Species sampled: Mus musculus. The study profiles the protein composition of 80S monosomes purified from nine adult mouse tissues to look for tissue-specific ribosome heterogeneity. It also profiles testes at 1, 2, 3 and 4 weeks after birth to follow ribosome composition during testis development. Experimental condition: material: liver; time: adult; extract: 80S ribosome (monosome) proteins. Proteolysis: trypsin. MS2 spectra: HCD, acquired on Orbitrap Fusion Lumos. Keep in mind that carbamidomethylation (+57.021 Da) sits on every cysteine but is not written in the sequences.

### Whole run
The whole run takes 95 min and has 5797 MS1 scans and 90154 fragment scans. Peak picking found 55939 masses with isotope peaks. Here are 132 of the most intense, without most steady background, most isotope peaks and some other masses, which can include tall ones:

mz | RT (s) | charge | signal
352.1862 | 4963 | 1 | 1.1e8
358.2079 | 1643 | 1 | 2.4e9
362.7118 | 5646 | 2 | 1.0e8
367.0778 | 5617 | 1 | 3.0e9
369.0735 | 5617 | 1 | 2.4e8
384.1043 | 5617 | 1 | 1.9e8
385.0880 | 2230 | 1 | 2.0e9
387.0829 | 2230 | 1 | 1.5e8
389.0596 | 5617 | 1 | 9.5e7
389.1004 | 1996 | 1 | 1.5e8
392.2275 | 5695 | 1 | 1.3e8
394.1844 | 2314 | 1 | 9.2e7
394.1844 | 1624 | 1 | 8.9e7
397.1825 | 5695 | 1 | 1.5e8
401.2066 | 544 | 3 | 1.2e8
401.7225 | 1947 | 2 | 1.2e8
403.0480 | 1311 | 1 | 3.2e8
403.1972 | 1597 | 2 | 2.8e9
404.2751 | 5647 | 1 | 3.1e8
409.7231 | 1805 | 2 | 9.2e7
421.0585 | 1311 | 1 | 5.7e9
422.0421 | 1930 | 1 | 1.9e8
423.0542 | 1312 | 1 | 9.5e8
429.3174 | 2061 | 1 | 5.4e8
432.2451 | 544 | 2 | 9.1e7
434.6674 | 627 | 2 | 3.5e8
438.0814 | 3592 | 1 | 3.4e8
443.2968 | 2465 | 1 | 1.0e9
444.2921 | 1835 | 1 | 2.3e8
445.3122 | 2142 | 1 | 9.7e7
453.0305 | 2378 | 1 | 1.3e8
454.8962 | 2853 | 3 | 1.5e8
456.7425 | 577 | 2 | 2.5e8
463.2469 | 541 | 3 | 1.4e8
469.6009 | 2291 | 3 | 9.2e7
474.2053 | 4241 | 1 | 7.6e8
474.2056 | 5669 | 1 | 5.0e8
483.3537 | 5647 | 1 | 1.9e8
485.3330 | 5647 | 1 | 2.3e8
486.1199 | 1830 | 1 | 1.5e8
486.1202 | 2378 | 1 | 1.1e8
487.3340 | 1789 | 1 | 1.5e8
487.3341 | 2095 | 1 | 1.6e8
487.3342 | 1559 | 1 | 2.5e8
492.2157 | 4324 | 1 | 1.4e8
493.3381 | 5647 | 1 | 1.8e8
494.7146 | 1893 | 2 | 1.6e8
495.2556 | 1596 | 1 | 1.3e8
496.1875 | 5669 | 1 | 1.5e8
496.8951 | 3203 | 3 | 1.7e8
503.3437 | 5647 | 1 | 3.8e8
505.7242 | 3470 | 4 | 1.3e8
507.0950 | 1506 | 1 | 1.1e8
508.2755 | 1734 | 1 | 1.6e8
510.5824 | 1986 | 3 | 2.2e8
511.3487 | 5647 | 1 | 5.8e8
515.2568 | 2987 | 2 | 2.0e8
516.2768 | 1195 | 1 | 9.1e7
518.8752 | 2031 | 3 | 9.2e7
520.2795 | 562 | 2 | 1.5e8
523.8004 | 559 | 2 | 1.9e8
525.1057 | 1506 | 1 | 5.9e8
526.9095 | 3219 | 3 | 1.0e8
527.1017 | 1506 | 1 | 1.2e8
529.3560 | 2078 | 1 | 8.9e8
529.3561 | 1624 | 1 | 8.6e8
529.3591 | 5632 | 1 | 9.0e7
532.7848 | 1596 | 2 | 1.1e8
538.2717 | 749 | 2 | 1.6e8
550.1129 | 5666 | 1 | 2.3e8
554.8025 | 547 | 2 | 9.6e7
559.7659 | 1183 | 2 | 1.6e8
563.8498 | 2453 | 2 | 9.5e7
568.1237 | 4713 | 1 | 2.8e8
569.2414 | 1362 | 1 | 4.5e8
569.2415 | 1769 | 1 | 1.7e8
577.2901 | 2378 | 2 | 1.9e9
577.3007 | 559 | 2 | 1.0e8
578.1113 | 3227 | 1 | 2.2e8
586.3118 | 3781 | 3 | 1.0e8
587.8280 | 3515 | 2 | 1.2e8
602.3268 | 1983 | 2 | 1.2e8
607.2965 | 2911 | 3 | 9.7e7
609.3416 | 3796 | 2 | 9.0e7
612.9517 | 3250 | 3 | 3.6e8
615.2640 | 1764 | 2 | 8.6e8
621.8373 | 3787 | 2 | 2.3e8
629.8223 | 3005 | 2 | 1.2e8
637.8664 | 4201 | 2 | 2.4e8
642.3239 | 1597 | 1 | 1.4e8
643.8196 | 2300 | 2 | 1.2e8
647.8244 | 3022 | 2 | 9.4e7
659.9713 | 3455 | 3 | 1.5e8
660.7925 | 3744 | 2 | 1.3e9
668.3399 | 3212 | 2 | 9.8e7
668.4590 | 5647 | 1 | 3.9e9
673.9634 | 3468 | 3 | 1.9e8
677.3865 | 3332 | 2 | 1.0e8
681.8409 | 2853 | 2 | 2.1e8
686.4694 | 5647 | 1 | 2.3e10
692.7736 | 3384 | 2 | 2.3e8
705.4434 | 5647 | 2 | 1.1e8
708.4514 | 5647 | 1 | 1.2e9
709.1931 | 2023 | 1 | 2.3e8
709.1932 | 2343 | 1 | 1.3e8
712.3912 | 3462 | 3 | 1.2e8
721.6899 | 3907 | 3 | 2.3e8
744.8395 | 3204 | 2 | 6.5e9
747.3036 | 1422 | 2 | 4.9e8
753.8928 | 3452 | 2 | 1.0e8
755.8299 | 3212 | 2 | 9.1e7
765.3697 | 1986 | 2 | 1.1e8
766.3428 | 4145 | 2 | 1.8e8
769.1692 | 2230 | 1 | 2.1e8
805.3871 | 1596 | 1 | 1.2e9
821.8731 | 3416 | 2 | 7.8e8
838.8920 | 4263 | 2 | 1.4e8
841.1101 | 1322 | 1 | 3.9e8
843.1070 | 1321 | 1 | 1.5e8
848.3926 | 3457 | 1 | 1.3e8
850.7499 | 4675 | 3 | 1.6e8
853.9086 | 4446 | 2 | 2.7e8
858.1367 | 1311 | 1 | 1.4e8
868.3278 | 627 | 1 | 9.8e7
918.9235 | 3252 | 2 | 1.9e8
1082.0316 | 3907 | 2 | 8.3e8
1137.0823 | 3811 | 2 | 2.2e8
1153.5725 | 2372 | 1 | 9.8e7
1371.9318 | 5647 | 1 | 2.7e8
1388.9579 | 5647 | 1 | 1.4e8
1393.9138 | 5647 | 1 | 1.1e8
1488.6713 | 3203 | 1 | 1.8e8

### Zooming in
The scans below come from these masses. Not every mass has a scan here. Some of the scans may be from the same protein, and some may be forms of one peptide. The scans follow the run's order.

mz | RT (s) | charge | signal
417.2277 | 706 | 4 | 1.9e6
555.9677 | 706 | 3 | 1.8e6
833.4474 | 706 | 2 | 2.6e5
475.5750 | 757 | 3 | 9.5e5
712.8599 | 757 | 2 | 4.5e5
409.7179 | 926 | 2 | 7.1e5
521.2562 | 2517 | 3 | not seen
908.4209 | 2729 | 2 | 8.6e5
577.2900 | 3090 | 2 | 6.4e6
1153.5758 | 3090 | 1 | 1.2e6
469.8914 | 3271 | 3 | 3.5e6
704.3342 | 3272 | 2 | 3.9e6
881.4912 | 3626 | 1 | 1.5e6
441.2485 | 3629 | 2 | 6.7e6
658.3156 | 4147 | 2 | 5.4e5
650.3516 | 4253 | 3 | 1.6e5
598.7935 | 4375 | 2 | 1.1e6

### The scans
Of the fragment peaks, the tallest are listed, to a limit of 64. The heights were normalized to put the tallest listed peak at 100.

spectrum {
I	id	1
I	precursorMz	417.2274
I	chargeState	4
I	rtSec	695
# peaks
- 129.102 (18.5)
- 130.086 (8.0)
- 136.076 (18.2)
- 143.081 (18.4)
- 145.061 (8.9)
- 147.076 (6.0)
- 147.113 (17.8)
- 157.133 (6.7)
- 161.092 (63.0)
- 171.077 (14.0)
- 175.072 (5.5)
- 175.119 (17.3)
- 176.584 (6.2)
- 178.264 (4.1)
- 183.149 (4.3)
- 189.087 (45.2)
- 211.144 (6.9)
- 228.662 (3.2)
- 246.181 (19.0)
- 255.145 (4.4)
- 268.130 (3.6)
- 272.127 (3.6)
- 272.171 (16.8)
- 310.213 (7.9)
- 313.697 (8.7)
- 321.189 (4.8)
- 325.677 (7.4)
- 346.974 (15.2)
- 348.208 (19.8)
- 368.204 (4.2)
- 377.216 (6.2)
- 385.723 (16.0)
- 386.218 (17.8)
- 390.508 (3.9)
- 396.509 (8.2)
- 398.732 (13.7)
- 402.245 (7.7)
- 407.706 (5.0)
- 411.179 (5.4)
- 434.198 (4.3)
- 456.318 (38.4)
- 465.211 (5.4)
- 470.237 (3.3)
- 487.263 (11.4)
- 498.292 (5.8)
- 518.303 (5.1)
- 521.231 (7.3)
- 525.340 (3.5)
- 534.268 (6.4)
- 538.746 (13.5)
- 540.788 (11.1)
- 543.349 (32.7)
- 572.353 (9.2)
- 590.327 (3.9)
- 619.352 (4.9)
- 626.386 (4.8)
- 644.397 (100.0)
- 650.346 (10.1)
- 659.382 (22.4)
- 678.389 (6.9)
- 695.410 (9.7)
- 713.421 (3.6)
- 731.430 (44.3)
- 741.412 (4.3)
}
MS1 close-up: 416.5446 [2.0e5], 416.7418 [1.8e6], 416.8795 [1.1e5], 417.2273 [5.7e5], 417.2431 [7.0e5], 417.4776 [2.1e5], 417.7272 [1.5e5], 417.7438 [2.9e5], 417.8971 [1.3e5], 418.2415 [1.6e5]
Labelled peaks:
175.119  y1
255.145  y2-17
272.171  y2
368.204  y3-18
386.218  y3
470.237  y4-17
487.263  y4
540.788  b9^2
590.327  b10^2
619.352  b5-17
Hits:
- IKEHKESLDVTNPR (probable)
Probable co-eluting peptide: TSTSPIVK [z=2] - y1 147.113, b2 189.087, y2 246.181, y4 456.318, y5 543.349, y6 644.397, y7 731.430

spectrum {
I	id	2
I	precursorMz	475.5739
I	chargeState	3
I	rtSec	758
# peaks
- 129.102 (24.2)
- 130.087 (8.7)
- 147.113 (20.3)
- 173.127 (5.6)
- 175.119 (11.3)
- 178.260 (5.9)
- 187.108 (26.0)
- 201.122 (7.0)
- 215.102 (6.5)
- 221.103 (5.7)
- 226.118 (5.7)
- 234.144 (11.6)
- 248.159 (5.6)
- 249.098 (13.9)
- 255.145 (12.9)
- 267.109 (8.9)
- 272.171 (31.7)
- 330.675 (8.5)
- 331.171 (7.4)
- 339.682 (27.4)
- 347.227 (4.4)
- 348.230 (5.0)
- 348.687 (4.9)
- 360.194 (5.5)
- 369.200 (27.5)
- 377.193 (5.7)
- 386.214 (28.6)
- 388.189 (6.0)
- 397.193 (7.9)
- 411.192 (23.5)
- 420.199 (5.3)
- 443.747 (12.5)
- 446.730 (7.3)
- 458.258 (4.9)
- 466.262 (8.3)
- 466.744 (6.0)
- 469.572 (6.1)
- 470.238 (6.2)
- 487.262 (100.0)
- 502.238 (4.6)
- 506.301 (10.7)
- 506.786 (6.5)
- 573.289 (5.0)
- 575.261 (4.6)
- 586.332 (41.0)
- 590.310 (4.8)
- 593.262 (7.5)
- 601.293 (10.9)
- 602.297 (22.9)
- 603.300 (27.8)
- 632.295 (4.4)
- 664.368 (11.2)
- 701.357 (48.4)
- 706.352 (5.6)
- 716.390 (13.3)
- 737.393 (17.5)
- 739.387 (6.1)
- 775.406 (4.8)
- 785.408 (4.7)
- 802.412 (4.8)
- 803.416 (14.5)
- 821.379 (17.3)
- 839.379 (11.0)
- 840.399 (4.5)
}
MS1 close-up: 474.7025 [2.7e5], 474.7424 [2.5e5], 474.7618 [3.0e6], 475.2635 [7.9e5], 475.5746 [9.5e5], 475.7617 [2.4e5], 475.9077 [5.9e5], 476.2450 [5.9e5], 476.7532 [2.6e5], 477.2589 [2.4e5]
Compared with scan 1, this peptide measures about 241.18 Da lighter. Recurring here: that scan's y1, y2, y3 and y4. Shifted by that mass, divided by the ion's charge: that scan's b9^2 to 420.199 (b7^2 here).
Labelled peaks:
173.127  internal SL-28
175.119  y1
187.108  internal DV-28
201.122  internal SL
215.102  internal DV
249.098  b2-18
255.145  y2-17
267.109  b2
272.171  y2
377.193  b3-18
386.214  y3
411.192  b7-18^2
420.199  b7^2
458.258  internal KESL
469.572  p-18^3
470.238  y4-17
487.262  y4
586.332  y5
593.262  b5-18
701.357  y6
706.352  b6-18
821.379  b7-18
839.379  b7
Hits:
- EHKESLDVTNPR (confident)

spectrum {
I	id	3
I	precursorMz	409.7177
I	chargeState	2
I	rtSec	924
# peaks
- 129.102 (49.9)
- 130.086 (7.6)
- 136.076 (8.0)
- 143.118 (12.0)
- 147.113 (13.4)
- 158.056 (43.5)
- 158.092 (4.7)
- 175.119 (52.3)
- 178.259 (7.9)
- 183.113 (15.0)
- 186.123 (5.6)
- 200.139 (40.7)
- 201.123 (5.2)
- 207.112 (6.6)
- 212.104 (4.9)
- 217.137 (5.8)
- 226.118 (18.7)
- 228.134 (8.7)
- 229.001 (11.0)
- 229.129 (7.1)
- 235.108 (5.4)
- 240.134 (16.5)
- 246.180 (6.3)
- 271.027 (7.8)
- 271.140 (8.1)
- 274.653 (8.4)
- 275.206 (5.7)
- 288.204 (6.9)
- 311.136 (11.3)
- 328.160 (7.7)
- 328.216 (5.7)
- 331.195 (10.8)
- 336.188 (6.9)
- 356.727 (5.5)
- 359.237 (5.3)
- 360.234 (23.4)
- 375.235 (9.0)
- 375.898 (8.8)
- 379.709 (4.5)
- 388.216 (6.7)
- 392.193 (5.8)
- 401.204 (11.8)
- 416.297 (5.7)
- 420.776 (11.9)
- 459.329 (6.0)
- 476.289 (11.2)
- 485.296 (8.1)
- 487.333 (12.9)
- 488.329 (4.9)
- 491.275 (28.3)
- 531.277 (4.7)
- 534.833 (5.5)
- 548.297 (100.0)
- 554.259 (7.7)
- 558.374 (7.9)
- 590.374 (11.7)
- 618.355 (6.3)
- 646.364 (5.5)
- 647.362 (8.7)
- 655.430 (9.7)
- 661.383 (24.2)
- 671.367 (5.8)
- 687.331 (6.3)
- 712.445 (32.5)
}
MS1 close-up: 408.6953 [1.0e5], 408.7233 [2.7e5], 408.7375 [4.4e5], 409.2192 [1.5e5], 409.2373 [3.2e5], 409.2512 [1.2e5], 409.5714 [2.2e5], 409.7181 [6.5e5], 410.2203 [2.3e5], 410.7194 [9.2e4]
Labelled peaks:
158.056  b1
158.092  y1-17
175.119  y1
186.123  internal GK
271.140  b2
274.653  y5^2
311.136  b3-17
328.160  b3
331.195  y6^2
360.234  y3
401.204  p-17^2
491.275  y4
548.297  y5
661.383  y6
Hits:
- [Carbamyl]-NLGMGKR (probable)

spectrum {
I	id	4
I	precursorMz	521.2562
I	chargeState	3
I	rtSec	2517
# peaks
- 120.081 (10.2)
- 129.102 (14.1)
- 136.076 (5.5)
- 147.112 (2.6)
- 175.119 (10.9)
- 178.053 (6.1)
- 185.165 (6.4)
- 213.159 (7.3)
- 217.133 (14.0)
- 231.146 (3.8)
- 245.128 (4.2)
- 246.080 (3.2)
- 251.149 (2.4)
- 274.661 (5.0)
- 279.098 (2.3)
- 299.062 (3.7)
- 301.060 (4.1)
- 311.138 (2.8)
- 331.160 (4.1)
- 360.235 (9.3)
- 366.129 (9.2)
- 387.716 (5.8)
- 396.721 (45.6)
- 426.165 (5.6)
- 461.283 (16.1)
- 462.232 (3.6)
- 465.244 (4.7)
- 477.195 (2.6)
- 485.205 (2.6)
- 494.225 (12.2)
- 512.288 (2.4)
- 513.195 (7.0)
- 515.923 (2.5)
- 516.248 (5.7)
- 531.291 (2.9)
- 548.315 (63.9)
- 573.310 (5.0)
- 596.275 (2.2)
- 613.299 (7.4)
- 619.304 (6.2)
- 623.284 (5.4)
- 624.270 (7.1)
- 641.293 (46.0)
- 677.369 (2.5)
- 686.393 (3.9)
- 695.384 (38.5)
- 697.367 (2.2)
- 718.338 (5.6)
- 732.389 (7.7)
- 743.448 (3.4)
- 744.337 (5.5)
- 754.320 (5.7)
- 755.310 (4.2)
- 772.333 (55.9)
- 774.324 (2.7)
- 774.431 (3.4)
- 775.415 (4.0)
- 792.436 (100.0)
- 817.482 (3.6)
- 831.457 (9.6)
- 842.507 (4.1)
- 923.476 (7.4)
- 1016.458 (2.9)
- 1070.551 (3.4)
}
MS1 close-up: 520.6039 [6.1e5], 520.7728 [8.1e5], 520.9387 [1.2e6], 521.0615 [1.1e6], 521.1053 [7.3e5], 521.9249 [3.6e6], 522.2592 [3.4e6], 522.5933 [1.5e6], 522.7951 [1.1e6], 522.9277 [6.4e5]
Labelled peaks: -
Hits: no peptide assigned

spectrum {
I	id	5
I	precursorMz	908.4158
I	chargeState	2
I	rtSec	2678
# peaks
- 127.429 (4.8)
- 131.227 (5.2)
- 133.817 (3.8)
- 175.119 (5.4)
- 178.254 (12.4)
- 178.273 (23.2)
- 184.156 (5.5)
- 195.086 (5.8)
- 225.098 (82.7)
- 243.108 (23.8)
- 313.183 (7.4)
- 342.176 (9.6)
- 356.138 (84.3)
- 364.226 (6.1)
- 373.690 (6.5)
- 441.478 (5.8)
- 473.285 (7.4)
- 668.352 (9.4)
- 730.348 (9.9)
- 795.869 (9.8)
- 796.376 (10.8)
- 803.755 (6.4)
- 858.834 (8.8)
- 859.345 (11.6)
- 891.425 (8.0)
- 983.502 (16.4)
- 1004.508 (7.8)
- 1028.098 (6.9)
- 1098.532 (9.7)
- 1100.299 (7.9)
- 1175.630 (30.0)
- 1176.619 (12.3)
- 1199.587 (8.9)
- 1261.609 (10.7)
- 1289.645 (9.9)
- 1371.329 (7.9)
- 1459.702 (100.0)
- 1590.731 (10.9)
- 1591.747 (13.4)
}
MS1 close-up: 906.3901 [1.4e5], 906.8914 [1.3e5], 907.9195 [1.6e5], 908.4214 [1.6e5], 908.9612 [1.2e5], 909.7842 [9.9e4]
Labelled peaks:
175.119  y1
225.098  b2
356.138  b3
668.352  y5
730.348  y12^2
795.869  y13^2
796.376  y13^2+i
983.502  y8
1098.532  y9
1199.587  y10
1459.702  y12
1590.731  y13
1591.747  y13+i
Hits:
- SHMPYTDAMIHEVQR at M+1 (confident)

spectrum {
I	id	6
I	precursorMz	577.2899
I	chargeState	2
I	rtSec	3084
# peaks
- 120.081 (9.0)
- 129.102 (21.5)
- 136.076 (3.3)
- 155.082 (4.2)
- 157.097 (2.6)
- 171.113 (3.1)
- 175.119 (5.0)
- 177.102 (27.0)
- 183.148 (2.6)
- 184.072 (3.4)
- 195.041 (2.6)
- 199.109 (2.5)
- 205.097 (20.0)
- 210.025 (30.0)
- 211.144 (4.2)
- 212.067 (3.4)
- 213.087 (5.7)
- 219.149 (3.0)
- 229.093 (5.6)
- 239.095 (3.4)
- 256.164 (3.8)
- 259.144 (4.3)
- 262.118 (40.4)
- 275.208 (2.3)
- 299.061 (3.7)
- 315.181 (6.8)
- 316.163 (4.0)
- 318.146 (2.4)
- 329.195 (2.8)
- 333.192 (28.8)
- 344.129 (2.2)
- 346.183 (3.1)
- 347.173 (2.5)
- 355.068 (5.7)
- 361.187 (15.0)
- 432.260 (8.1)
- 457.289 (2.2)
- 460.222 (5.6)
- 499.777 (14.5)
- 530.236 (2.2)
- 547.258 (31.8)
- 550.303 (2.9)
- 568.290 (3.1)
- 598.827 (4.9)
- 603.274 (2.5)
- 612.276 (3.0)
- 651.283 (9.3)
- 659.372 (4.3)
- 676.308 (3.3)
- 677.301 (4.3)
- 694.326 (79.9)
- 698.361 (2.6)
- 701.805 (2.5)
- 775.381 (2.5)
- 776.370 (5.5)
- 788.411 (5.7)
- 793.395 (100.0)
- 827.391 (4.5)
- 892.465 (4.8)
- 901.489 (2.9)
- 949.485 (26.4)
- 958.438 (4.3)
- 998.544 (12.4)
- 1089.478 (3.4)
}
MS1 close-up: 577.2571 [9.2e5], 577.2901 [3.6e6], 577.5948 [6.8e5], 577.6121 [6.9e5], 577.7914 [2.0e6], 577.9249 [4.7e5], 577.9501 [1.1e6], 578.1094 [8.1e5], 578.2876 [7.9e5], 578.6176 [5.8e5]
Labelled peaks:
120.081  imm. F
129.102  internal GV-28
157.097  internal GV
175.119  y1
177.102  a2
205.097  b2
256.164  internal GVV
262.118  b3
333.192  a4
346.183  y3
361.187  b4
460.222  y4
530.236  y5-17
547.258  y5
568.290  p-18^2
677.301  y6-17
694.326  y6
775.381  y7-18
776.370  y7-17
793.395  y7
892.465  y8
949.485  y9
Hits:
- GFGVVFSNGNR (confident)
Probable co-eluting peptide: CGPGYPTPLEAMKGPR [z=3] - y3 329.195, y4 457.289, y7 788.411, y8 901.489, y9 998.544

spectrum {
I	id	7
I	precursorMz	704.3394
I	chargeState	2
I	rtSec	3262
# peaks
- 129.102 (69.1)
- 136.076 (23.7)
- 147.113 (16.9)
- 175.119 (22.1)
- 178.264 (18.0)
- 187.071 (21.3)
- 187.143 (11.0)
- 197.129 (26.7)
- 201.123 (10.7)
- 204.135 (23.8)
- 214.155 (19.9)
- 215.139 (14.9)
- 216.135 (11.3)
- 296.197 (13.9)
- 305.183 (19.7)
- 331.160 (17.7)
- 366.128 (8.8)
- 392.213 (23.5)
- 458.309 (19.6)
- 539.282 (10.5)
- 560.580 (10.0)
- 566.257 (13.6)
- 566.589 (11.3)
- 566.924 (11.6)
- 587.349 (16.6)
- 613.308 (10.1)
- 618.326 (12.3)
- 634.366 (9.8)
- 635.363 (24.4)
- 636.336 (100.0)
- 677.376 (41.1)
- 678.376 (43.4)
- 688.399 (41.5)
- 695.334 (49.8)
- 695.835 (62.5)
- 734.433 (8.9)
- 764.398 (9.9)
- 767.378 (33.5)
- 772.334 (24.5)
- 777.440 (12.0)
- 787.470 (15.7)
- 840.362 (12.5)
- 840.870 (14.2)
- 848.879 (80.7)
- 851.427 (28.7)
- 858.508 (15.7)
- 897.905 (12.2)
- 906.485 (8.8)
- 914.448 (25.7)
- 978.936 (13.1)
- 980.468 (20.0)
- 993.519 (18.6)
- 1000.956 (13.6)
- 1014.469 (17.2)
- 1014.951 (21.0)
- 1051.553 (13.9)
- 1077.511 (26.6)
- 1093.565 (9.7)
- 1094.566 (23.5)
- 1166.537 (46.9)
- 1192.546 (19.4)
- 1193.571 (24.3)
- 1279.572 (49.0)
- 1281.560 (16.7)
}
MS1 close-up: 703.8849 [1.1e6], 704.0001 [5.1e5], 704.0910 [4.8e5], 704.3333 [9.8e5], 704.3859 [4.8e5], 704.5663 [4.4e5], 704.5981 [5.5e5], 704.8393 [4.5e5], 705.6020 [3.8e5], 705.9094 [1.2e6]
Labelled peaks:
129.102  y1-18
136.076  imm. Y
147.113  y1
204.135  y2
216.135  b2
305.183  y3
331.160  b3
366.128  internal SDY
392.213  y4
539.282  y5
618.326  y6-18
636.336  y6
695.334  p-18^2
695.835  p-18^2+i
767.378  y7
772.334  b6
914.448  y8
1077.511  y9
1192.546  y10
1279.572  y11
Hits:
- KSDYFMPFSTGK (probable)

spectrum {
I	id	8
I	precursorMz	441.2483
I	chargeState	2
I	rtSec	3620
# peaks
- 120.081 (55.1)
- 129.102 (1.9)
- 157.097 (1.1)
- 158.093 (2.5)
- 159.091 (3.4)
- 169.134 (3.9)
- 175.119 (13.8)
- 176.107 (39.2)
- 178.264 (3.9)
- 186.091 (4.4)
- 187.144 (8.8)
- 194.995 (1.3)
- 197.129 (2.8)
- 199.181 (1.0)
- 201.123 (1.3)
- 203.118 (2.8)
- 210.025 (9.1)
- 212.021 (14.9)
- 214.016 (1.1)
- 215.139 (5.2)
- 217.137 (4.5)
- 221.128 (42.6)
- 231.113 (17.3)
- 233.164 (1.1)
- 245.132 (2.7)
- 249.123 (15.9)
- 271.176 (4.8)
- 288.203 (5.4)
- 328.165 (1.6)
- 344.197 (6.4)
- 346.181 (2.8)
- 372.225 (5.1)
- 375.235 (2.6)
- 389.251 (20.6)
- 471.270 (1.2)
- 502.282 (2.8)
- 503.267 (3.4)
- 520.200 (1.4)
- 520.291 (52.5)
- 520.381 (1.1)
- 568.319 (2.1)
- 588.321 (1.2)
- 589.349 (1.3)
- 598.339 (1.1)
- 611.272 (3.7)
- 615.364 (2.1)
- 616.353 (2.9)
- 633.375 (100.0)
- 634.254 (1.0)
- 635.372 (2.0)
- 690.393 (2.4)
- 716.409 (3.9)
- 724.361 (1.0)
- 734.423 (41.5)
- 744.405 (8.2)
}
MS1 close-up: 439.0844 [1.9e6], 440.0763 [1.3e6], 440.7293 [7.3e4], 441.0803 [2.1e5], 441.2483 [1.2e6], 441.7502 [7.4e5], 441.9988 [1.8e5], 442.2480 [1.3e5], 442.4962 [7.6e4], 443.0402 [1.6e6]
Labelled peaks:
120.081  imm. F
158.093  y1-17
175.119  y1
187.144  internal TL-28
197.129  internal TL-18
215.139  internal TL
217.137  internal LM-28
221.128  a2
231.113  b2-18
245.132  internal LM
249.123  b2
271.176  y2-17
288.203  y2
344.197  b3-18
346.181  internal TLM
372.225  y3-17
389.251  y3
502.282  y4-18
503.267  y4-17
520.291  y4
615.364  y5-18
616.353  y5-17
633.375  y5
716.409  y6-18
734.423  y6
Hits:
- FTLMTLR (confident)

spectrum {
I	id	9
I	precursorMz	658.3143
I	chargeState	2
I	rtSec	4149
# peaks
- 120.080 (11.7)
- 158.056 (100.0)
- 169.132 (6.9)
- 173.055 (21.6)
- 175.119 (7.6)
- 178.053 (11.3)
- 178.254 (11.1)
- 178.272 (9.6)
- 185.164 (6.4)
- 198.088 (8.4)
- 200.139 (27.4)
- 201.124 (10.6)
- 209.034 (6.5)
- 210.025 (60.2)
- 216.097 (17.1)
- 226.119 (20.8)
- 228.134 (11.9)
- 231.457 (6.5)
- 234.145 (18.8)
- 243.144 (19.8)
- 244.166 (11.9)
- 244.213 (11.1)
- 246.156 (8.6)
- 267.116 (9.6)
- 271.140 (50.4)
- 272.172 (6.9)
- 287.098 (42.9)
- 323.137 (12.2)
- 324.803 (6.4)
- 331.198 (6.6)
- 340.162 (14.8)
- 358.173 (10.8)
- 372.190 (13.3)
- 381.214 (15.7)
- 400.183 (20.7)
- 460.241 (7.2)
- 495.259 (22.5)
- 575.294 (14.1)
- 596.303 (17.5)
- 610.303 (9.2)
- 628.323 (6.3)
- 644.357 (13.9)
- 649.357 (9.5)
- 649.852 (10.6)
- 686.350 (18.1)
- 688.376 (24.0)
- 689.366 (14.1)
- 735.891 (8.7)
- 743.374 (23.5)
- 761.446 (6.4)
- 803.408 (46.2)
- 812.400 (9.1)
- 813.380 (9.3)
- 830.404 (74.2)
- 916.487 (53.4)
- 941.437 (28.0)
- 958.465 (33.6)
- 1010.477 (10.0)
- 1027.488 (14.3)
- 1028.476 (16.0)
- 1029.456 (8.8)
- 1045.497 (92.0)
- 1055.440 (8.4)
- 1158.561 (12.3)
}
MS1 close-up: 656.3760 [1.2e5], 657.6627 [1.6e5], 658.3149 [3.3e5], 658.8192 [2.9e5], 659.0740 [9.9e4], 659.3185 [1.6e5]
Labelled peaks:
120.080  imm. F
158.056  b1
198.088  internal SQ-18
201.124  internal IS
216.097  internal SQ
234.145  y2
243.144  a2
271.140  b2
340.162  b3-18
358.173  b3
372.190  y6^2
381.214  y3
495.259  y4
596.303  y5
743.374  y6
812.400  y7-18
813.380  y7-17
830.404  y7
941.437  y8-17
958.465  y8
1027.488  y9-18
1028.476  y9-17
1045.497  y9
Hits:
- [Carbamyl]-NISQSFTNFSK (probable)

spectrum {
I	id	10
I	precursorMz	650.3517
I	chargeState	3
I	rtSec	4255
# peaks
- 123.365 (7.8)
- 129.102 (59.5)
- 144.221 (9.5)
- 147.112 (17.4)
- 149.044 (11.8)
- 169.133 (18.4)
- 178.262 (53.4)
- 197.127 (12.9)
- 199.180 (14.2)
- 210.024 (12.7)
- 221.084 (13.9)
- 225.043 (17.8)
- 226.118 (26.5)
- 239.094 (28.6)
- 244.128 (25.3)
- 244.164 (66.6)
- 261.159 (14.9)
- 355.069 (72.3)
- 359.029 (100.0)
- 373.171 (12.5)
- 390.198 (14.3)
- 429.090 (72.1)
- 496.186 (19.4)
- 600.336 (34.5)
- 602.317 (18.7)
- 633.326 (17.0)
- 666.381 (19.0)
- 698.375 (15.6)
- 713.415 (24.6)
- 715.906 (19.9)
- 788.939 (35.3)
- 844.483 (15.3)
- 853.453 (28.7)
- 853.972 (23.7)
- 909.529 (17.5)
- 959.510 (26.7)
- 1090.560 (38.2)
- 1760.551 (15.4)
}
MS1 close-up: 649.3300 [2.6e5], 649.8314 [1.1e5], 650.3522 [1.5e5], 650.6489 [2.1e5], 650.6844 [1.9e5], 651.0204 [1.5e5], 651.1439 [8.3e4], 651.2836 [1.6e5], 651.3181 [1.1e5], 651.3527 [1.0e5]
Labelled peaks:
129.102  y1-18
147.112  y1
226.118  b2-18
244.128  b2
373.171  b3
390.198  internal EFL
602.317  y10^2
633.326  b5
698.375  y6-18
788.939  y13^2
844.483  y7
853.453  y14^2
959.510  y8
1090.560  y9
Hits:
- DKEFLILMDKINENVK (confident)

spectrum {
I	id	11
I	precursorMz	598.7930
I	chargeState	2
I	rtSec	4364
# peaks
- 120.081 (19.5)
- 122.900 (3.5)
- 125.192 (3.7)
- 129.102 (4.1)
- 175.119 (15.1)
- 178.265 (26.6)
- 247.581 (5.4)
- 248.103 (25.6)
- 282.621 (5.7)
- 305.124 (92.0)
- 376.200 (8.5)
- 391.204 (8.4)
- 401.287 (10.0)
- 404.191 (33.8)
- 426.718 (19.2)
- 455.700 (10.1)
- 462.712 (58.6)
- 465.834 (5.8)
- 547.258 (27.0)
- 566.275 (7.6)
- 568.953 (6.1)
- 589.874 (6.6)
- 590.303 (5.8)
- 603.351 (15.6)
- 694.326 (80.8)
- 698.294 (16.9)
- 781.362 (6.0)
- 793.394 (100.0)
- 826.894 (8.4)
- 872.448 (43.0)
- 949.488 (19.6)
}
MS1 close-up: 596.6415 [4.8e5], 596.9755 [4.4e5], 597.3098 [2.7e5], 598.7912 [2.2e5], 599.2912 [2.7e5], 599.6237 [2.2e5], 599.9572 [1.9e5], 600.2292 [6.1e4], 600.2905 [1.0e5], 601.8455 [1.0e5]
Relative to scan 6, the neutral mass is about 43.01 Da heavier. Recurring here: scan 6's y1, y5, y6, y7 and y9. Shifted by that mass: scan 6's b2 to 248.103, b3 to 305.124, b4 to 404.191.
Labelled peaks:
120.081  imm. F
175.119  y1
248.103  b2
305.124  b3
376.200  a4
404.191  b4
547.258  y5
694.326  y6
793.394  y7
949.488  y9
Hits:
- [Carbamyl]-GFGVVFSNGNR (probable)

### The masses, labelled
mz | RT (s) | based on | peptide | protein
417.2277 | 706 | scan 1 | IKEHKESLDVTNPR | Cyp2c29
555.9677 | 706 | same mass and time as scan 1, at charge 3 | IKEHKESLDVTNPR | Cyp2c29
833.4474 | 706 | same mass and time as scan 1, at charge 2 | IKEHKESLDVTNPR | Cyp2c29
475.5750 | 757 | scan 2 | EHKESLDVTNPR | Cyp2c29
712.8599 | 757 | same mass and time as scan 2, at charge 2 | EHKESLDVTNPR | Cyp2c29
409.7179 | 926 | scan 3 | [Carbamyl]-NLGMGKR | Cyp2c29 (or a close relative)
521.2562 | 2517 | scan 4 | unassigned | -
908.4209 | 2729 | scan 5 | SHMPYTDAMIHEVQR at M+1 | Cyp2c29 (or a close relative)
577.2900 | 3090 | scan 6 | GFGVVFSNGNR | Cyp2c29
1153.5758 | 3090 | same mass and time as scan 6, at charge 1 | GFGVVFSNGNR | Cyp2c29
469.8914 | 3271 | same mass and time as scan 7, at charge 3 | KSDYFMPFSTGK | Cyp2c29 (or a close relative)
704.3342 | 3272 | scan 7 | KSDYFMPFSTGK | Cyp2c29 (or a close relative)
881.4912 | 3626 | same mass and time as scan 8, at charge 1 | FTLMTLR | Cyp2c29 (or a close relative)
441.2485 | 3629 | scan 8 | FTLMTLR | Cyp2c29 (or a close relative)
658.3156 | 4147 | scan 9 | [Carbamyl]-NISQSFTNFSK | Cyp2c29
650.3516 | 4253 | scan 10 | DKEFLILMDKINENVK | Cyp2c29
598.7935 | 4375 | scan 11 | [Carbamyl]-GFGVVFSNGNR | Cyp2c29

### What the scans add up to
- Scans 1, 2, 3, 5, 6, 7, 8, 9, 10 and 11: 9 peptides of Cytochrome P450 2C29 (Cyp2c29, Q64458). These scans cover residues 49-59, 109-119, 126-139, 191-206, 248-261, 343-357 and 421-432 of its 490 residues. 4 of the peptides could also come from a close relative.